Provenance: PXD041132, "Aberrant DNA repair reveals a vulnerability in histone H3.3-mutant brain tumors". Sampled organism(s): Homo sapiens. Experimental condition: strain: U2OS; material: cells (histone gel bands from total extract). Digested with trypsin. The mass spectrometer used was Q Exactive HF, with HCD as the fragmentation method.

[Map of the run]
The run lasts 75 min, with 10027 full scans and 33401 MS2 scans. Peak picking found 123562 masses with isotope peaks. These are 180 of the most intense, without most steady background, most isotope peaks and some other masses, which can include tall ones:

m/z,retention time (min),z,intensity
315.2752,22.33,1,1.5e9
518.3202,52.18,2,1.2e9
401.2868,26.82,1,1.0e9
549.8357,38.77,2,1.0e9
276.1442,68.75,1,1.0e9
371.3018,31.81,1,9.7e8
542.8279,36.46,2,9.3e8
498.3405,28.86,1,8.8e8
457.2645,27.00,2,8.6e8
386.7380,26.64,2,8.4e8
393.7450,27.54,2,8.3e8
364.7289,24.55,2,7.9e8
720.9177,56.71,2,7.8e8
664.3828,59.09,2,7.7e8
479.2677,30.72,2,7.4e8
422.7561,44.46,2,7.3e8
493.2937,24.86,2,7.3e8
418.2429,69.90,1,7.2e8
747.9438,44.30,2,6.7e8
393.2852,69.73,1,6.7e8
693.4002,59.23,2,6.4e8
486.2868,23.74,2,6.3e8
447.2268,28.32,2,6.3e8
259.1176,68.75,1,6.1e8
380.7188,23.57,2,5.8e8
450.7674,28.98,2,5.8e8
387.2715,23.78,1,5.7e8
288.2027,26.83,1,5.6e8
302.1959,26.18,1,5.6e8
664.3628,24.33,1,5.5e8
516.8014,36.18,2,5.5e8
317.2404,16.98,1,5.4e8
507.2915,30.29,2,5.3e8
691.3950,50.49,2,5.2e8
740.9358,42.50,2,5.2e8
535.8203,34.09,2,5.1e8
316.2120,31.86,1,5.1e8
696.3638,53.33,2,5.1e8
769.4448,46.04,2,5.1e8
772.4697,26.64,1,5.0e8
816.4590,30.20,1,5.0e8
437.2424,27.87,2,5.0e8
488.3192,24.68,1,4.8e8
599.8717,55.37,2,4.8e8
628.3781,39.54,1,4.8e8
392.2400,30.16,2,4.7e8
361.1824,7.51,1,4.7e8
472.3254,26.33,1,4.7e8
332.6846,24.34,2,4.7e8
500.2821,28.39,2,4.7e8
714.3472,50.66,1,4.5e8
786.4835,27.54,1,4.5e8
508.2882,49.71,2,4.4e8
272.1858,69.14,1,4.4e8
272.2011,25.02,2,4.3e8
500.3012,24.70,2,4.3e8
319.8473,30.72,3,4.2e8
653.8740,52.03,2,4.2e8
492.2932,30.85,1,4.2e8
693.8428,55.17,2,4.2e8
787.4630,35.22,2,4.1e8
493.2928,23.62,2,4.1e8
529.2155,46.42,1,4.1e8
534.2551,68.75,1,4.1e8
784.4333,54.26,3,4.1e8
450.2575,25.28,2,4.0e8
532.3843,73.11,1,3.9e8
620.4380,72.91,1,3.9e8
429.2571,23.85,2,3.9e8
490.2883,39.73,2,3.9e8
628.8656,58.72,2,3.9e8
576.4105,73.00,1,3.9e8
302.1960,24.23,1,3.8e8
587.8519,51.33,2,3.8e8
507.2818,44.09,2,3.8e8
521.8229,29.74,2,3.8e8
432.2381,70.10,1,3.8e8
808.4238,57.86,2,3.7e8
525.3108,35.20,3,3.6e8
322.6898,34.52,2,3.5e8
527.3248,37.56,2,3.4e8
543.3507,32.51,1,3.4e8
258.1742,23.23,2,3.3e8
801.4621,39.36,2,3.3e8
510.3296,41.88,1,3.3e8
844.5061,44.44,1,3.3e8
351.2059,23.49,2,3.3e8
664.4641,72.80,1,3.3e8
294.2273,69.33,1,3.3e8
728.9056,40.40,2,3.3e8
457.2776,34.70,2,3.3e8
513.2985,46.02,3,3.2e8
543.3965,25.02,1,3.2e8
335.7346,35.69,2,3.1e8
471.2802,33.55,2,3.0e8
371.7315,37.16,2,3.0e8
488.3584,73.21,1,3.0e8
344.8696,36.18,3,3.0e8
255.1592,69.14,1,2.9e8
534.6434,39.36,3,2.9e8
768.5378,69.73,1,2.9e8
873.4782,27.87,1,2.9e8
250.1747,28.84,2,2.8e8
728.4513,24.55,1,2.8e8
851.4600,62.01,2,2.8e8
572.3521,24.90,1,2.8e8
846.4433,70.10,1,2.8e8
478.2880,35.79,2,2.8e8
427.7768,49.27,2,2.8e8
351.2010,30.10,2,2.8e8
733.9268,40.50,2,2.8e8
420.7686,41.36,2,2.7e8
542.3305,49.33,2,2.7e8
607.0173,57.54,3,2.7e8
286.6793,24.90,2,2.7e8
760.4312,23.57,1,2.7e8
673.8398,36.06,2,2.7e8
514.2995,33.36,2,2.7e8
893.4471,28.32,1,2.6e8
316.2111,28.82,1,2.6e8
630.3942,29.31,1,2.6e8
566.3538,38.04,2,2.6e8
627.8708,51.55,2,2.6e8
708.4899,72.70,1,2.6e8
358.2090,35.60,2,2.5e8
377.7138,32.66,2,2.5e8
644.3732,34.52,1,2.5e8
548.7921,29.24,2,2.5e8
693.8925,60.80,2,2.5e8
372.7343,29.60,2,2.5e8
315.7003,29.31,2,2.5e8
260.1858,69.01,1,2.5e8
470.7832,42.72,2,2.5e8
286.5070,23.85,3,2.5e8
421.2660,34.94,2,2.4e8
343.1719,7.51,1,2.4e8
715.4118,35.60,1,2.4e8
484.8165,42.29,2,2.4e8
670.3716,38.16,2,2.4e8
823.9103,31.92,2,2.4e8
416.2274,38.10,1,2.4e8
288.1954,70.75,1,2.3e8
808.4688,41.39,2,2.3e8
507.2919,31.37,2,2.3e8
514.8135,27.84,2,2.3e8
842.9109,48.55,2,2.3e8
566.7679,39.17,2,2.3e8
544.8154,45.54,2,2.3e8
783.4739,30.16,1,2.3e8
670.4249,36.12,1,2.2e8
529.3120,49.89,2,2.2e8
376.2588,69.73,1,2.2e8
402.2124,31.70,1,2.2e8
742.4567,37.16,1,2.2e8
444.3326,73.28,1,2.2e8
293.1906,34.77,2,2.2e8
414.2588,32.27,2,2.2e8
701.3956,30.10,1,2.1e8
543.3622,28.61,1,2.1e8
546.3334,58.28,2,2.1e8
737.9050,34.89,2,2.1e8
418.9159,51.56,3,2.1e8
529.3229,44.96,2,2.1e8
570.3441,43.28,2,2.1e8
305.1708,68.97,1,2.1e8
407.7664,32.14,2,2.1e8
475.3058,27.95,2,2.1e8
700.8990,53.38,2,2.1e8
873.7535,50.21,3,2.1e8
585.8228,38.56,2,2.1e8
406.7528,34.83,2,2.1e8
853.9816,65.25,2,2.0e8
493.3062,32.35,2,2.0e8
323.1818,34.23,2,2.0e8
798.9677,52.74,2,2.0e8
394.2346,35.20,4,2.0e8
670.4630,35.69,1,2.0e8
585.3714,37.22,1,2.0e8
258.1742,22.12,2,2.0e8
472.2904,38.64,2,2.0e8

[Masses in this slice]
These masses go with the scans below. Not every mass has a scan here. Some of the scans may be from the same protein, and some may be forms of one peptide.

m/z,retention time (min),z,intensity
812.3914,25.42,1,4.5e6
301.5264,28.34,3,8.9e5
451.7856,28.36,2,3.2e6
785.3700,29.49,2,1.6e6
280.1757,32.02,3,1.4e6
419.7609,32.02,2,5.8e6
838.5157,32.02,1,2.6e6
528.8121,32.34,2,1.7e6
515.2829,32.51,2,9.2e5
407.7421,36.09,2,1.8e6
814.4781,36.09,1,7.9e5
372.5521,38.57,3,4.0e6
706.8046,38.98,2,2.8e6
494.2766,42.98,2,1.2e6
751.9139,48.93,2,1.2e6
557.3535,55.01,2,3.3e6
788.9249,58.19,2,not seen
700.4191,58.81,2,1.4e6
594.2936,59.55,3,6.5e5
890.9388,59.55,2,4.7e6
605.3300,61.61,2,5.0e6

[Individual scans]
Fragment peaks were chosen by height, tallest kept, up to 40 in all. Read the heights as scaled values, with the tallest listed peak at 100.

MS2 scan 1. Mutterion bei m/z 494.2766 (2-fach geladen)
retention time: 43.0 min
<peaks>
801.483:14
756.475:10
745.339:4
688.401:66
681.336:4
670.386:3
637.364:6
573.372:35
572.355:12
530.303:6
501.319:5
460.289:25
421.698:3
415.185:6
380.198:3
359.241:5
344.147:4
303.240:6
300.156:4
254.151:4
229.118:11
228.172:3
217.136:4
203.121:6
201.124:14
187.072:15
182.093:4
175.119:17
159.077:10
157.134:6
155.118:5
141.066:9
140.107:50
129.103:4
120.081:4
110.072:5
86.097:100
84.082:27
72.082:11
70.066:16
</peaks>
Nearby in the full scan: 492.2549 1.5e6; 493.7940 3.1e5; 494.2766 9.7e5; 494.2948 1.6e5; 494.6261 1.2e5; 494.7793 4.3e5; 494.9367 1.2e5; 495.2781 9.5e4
Best hit: ADIDLTK(prop)R
ID confidence: 0.90
Not ruled out: none close
Source protein: Small ribosomal subunit protein uS13 (RPS18, P62269) (or a close relative)
Marked peaks: 86.097: Imm-L/I; 159.077: a2; 175.119: y1; 187.072: b2; 201.124: int. DI-CO; 229.118: int. DI; 300.156: b3; 344.147: int. DID; 359.241: y2; 415.185: b4; 460.289: y3; 573.372: y4; 670.386: y5-H2O; 688.401: y5; 801.483: y6

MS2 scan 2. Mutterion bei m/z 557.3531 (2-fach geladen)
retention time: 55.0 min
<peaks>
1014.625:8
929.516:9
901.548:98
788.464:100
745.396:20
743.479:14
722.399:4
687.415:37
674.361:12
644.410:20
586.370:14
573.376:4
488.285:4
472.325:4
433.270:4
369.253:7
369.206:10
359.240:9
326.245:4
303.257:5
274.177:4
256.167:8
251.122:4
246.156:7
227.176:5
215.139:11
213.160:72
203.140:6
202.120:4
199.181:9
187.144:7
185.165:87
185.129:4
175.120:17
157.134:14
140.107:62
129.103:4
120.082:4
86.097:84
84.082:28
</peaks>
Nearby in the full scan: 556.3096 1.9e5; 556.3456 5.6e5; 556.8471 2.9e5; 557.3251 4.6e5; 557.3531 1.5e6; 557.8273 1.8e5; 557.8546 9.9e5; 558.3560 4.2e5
Best hit: unknown

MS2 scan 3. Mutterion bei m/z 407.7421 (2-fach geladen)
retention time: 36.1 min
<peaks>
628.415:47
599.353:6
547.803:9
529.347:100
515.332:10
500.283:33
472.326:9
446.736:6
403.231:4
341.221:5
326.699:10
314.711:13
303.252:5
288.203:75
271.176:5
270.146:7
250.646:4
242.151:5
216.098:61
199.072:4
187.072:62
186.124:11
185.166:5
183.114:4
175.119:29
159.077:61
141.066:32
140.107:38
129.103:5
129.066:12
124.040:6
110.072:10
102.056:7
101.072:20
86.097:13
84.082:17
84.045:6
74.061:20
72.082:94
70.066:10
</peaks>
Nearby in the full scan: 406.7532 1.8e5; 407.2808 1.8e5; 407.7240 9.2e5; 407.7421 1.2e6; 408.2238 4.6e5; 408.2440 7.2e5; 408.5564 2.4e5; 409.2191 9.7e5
Best hit: GEVGK(prop)LR
ID confidence: 0.90
Not ruled out: none close
Source protein: General transcription factor IIF subunit 2 (GTF2F2, P13984)
Marked peaks: 72.082: Imm-V; 84.045: Imm-E-H2O; 86.097: Imm-L/I; 102.056: Imm-E; 159.077: a2; 175.119: y1; 187.072: b2; 242.151: int. GK(prop); 271.176: y2-NH3; 288.203: y2; 314.711: y5++; 341.221: int. VGK(prop); 472.326: y3; 529.347: y4; 628.415: y5

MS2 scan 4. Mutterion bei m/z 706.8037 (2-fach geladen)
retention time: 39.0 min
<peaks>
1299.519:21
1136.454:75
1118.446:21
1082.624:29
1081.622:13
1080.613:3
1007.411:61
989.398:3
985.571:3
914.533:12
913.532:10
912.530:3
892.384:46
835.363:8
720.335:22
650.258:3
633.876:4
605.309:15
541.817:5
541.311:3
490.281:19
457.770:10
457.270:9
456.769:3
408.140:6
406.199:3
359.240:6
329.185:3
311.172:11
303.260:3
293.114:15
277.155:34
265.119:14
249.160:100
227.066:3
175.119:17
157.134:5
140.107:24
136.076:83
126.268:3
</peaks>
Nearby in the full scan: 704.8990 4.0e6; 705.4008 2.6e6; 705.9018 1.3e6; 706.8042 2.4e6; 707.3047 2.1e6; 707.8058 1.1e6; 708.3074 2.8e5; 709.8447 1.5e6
Best hit: IYEDGDDDMK(prop)R
ID confidence: 0.90
Not ruled out: none close
Source protein: Calcyclin-binding protein (CACYBP, Q9HB71)
Marked peaks: 136.076: Imm-Y; 175.119: y1; 249.160: a2; 265.119: int. YE-CO; 277.155: b2; 293.114: int. YE; 359.240: y2; 406.199: b3; 408.140: int. YED; 490.281: y3; 605.309: y4; 650.258: y10++; 720.335: y5; 835.363: y6; 892.384: y7; 989.398: y8-H2O; 1007.411: y8; 1118.446: y9-H2O; 1136.454: y9; 1299.519: y10

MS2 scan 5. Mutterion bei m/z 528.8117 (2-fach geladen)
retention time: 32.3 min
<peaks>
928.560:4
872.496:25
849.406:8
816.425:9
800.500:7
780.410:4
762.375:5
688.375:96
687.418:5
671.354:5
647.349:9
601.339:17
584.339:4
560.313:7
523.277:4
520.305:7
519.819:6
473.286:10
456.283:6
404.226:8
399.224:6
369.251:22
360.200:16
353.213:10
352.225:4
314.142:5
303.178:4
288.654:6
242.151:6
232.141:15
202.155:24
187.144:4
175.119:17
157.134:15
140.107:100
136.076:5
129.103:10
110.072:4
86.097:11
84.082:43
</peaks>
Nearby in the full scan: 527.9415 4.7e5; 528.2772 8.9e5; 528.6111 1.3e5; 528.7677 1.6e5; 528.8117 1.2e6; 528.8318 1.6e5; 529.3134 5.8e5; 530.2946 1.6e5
Best hit: K(prop)K(prop)SQIQGR
ID confidence: 0.65
Not ruled out: (prop)-KK(prop)SQIQGR (0.25)
Source protein: H/ACA ribonucleoprotein complex non-core subunit NAF1 (NAF1, Q96HR8)
Marked peaks (first sequence): 86.097: Imm-L/I; 157.134: a1; 175.119: y1; 232.141: y2; 242.151: int. QI; 352.225: b2-NH3; 360.200: y3; 369.251: b2; 456.283: b3; 473.286: y4; 520.305: parent-NH3++; 584.339: b4; 601.339: y5; 671.354: y6-NH3; 688.375: y6; 872.496: y7

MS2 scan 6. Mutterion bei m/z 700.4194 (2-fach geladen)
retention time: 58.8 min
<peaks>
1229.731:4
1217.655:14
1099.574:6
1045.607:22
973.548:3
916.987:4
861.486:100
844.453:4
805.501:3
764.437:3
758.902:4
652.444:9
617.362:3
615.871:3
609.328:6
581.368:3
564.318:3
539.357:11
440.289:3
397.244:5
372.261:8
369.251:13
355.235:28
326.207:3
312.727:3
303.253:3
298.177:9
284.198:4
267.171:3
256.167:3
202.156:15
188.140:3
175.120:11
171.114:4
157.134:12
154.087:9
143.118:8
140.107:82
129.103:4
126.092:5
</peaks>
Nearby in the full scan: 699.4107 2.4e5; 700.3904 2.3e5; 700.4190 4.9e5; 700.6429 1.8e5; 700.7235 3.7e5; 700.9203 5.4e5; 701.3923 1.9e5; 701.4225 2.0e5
Best hit: GIK(prop)K(prop)PFTEVIR
ID confidence: 0.90
Not ruled out: none close
Source protein: Alanine aminotransferase 2 (GPT2, Q8TD30)
Marked peaks: 143.118: a2; 171.114: b2; 175.120: y1; 355.235: b3; 369.251: int. K(prop)K(prop); 539.357: b4; 617.362: y5; 764.437: y6; 844.453: y7-NH3; 861.486: y7; 1045.607: y8; 1229.731: y9

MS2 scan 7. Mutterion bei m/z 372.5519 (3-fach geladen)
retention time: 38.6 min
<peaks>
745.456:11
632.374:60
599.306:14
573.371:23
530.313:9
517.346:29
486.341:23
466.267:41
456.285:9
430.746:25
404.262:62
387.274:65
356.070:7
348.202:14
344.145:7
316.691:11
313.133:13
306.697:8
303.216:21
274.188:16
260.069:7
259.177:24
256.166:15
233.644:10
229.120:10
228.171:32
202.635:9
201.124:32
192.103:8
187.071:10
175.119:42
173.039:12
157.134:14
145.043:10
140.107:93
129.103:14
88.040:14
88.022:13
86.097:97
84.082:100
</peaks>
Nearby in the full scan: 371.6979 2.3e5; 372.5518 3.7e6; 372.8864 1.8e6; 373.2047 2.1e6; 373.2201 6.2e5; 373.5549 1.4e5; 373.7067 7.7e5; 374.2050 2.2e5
Best hit: K(prop)ADIDLTKR
ID confidence: 0.80
Not ruled out: (prop)-KADIDLTKR (0.10)
Source protein: Small ribosomal subunit protein uS13 (RPS18, P62269)
Marked peaks (first sequence): 84.082: Imm-K-NH3; 86.097: Imm-L/I; 88.040: Imm-D; 157.134: a1; 175.119: y1; 187.071: int. AD; 201.124: int. DI-CO; 202.635: y3++; 228.171: a2; 229.120: int. DI; 256.166: b2; 259.177: y4++; 303.216: y2; 316.691: y5++; 344.145: int. DID; 404.262: y3; 430.746: y7++; 466.267: y8++; 517.346: y4; 599.306: b5; 632.374: y5; 745.456: y6

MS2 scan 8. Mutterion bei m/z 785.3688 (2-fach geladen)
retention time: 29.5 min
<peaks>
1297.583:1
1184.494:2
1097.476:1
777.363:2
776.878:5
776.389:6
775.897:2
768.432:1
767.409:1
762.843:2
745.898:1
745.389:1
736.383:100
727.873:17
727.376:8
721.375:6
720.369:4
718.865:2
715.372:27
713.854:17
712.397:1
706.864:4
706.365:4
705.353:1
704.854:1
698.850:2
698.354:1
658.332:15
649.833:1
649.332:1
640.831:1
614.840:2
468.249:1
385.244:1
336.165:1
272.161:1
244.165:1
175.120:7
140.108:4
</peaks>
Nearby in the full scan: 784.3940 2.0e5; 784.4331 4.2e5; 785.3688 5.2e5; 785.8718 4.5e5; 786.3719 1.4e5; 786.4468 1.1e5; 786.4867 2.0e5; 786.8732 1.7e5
Best hit: K(prop)SLSDSESDDSKSK via the M+1 peak
ID confidence: 0.40
Not ruled out: none close
Source protein: Chromobox protein homolog 3 (CBX3, Q13185), if the peptide is right
Marked peaks: 244.165: a2; 272.161: b2; 385.244: b3; 1097.476: y10; 1184.494: y11; 1297.583: y12

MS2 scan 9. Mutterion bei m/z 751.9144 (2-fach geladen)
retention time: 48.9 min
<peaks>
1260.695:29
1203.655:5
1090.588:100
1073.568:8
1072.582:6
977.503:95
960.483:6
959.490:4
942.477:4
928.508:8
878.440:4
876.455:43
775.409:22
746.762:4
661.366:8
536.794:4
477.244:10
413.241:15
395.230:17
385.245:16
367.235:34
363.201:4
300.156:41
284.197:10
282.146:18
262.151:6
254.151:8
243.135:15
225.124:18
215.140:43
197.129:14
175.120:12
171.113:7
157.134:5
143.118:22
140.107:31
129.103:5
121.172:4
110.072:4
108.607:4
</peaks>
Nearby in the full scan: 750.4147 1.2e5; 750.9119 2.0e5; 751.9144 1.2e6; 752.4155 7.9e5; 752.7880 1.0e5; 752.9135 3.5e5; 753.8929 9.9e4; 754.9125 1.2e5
Best hit: EIGILTTNK(prop)NTSR
ID confidence: 0.90
Not ruled out: none close
Source protein: Abl interactor 1 (ABI1, Q8IZP0) (or a close relative)
Marked peaks: 143.118: int. IG-CO; 171.113: int. IG; 175.120: y1; 215.140: a2; 225.124: b2-H2O; 243.135: b2; 262.151: y2; 282.146: b3-H2O; 284.197: int. IGI; 300.156: b3; 363.201: y3; 385.245: a4; 395.230: b4-H2O; 413.241: b4; 477.244: y4; 536.794: y9-H2O++; 661.366: y5; 775.409: y6; 876.455: y7; 959.490: y8-H2O; 960.483: y8-NH3; 977.503: y8; 1072.582: y9-H2O; 1073.568: y9-NH3; 1090.588: y9; 1260.695: y11

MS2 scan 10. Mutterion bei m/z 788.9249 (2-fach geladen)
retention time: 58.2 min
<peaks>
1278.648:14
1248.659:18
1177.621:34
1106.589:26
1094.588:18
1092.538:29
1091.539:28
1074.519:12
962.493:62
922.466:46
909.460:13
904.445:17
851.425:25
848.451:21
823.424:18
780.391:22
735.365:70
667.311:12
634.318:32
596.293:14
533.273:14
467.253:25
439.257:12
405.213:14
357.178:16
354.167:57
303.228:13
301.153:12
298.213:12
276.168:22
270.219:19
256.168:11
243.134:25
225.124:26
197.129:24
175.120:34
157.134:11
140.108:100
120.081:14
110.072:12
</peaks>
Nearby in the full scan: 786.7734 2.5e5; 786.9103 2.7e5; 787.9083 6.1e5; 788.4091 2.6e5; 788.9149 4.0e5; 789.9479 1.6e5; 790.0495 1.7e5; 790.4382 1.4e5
Best hit: VASAAAK(prop)AALEEFSR
ID confidence: 0.90
Not ruled out: none close
Source protein: SWI/SNF complex subunit SMARCC1 (SMARCC1, Q92922)
Marked peaks: 120.081: Imm-F; 175.120: y1; 256.168: int. AAL; 301.153: int. ASAA; 667.311: y5; 780.391: y6; 851.425: y7; 904.445: y8-H2O; 922.466: y8; 1106.589: y9; 1177.621: y10; 1248.659: y11

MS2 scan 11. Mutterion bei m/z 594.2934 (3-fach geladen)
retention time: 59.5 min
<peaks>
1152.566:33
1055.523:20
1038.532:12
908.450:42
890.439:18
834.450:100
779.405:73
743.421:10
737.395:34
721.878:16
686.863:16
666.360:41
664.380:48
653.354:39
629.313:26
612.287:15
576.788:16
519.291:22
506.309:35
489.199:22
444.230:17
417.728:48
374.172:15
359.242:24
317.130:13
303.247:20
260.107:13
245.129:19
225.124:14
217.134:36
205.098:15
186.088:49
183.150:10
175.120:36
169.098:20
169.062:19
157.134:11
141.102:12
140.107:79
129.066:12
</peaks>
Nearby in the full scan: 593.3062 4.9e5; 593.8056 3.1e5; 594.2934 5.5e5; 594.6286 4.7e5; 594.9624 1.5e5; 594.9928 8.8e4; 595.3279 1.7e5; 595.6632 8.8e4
Best hit: GQMQK(prop)PFEDASFALR
ID confidence: 0.90
Not ruled out: none close
Source protein: Peptidyl-prolyl cis-trans isomerase NIMA-interacting 1 (PIN1, Q13526)
Marked peaks: 169.062: b2-NH3; 175.120: y1; 186.088: b2; 217.134: int. PF-CO; 245.129: int. PF; 260.107: int. QM; 317.130: b3; 359.242: y3; 374.172: int. PFE; 444.230: int. MQK(prop); 489.199: int. PFED; 506.309: y4; 576.788: y10++; 612.287: b5-NH3; 629.313: b5; 664.380: y6; 779.405: y7; 890.439: y8-H2O; 908.450: y8; 1055.523: y9; 1152.566: y10

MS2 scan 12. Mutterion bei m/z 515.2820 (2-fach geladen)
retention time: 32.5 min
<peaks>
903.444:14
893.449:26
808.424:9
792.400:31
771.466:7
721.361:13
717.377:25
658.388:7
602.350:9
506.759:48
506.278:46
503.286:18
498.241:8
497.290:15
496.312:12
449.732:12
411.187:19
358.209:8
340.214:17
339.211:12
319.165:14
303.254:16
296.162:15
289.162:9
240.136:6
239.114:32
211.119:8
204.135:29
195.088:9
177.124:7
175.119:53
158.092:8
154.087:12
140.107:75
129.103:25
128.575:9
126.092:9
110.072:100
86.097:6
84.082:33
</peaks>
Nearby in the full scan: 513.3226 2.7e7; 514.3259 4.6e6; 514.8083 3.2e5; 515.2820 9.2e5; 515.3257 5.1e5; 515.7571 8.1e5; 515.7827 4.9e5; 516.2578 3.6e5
Best hit: QK(prop)DVK(prop)DGK
ID confidence: 0.90
Not ruled out: none close
Source protein: Small ribosomal subunit protein uS13 (RPS18, P62269)
Marked peaks: 84.082: Imm-K-NH3; 129.103: y1-H2O; 204.135: y2; 296.162: b2-NH3; 319.165: y3; 411.187: b3-NH3; 503.286: y4; 506.278: parent-H2O++; 602.350: y5; 717.377: y6; 808.424: b6-H2O

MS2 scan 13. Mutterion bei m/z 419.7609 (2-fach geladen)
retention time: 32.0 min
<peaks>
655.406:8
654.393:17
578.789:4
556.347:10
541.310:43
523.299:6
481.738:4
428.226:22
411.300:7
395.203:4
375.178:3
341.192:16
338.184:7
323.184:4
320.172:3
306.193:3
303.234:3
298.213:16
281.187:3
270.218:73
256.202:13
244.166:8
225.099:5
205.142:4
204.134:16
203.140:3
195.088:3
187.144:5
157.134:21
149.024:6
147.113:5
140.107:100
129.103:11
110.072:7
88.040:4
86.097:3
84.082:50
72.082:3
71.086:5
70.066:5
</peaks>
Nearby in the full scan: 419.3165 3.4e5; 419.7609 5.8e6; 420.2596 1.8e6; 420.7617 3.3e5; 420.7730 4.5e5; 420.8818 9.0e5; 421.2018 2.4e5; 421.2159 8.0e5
Best hit: IAIISHGK
ID confidence: 0.99
Not ruled out: none close
Source protein: Phospholipid-transporting ATPase ABCA1 (ABCA1, O95477) (or a close relative)
Marked peaks: 84.082: Imm-K-NH3; 86.097: Imm-L/I; 110.072: Imm-H; 129.103: y1-H2O; 147.113: y1; 157.134: a2; 195.088: int. HG; 204.134: y2; 225.099: int. SH; 270.218: a3; 298.213: b3; 320.172: int. ISH-H2O; 323.184: y3-H2O; 338.184: int. ISH; 341.192: y3; 395.203: int. ISHG; 411.300: b4; 428.226: y4; 523.299: y5-H2O; 541.310: y5; 654.393: y6

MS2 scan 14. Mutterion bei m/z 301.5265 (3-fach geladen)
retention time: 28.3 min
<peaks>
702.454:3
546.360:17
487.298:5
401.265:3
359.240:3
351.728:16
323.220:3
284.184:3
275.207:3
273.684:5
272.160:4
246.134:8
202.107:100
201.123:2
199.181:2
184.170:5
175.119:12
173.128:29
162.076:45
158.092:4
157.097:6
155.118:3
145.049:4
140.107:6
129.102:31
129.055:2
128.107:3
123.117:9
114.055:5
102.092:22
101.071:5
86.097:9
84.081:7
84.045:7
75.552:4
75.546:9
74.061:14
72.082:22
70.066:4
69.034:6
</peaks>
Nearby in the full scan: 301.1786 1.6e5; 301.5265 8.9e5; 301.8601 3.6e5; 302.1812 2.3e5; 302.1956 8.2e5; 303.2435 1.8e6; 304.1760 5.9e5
Best hit: TVGVSK(prop)KK
ID confidence: 0.85
Not ruled out: TVGVSKK(prop)K (0.05)
Source protein: Small ribosomal subunit protein uS13 (RPS18, P62269)
Marked peaks (first sequence): 72.082: Imm-V; 74.061: y1++; 84.081: Imm-K-NH3; 129.102: y1-H2O; 173.128: a2; 201.123: b2; 273.684: y4++; 275.207: y2; 323.220: y5++; 351.728: y6++; 401.265: y7++; 546.360: y4; 702.454: y6

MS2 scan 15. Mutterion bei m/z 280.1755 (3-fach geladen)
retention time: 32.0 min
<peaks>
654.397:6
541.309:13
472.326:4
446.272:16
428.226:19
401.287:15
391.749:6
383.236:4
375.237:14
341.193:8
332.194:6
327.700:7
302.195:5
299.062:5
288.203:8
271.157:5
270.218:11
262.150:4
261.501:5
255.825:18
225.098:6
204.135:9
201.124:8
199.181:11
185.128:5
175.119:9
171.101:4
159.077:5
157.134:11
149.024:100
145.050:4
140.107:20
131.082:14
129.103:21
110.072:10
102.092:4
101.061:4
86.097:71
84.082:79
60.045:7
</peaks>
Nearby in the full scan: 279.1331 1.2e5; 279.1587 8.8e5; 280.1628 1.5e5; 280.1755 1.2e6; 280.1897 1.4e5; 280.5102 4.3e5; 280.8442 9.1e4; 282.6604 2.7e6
Same neutral mass as scan 13, at another charge and at about the same time. Recurring here: scan 13's y2, y3, y4, y5 and y6.
Best hit: IAIISHGK
ID confidence: 0.99
Not ruled out: none close
Source protein: Phospholipid-transporting ATPase ABCA1 (ABCA1, O95477) (or a close relative)
Marked peaks: 60.045: Imm-S; 84.082: Imm-K-NH3; 86.097: Imm-L/I; 110.072: Imm-H; 129.103: y1-H2O; 157.134: a2; 171.101: y3++; 185.128: b2; 204.135: y2; 262.150: y5-H2O++; 270.218: a3; 271.157: y5++; 327.700: y6++; 341.193: y3; 428.226: y4; 541.309: y5; 654.397: y6

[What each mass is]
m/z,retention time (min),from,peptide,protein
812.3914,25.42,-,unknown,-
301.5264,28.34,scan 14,TVGVSK(prop)KK (site uncertain),RPS18
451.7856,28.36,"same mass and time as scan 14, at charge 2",TVGVSK(prop)KK (site uncertain),RPS18
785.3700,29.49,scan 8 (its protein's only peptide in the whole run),K(prop)SLSDSESDDSKSK via the M+1 peak (only a guess),"CBX3, if the peptide is right (rests on one peptide)"
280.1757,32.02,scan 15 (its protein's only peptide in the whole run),IAIISHGK,ABCA1 (or a close relative) (rests on one peptide)
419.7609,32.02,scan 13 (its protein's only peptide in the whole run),IAIISHGK,ABCA1 (or a close relative) (rests on one peptide)
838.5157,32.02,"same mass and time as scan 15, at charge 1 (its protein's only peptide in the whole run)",IAIISHGK,ABCA1 (or a close relative) (rests on one peptide)
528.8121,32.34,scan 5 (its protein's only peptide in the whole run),K(prop)K(prop)SQIQGR (site uncertain),NAF1 (rests on one peptide)
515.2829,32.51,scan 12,QK(prop)DVK(prop)DGK,RPS18
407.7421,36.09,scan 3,GEVGK(prop)LR,GTF2F2
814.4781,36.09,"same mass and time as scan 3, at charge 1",GEVGK(prop)LR,GTF2F2
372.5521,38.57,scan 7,K(prop)ADIDLTKR (site uncertain),RPS18
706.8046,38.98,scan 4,IYEDGDDDMK(prop)R,CACYBP
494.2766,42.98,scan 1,ADIDLTK(prop)R,RPS18 (or a close relative)
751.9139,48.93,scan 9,EIGILTTNK(prop)NTSR,ABI1 (or a close relative)
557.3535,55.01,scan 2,unknown,-
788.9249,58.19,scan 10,VASAAAK(prop)AALEEFSR,SMARCC1
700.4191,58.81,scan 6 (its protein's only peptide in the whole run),GIK(prop)K(prop)PFTEVIR,GPT2 (rests on one peptide)
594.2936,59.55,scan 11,GQMQK(prop)PFEDASFALR,PIN1
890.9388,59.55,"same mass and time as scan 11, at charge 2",GQMQK(prop)PFEDASFALR,PIN1
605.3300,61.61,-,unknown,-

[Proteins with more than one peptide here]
- Scans 1, 7, 12 and 14: 4 peptides of Small ribosomal subunit protein uS13 (RPS18, P62269). These scans cover residues 47-55, 87-94 and 145-152 of its 152 residues. 1 of the peptides could also come from a close relative.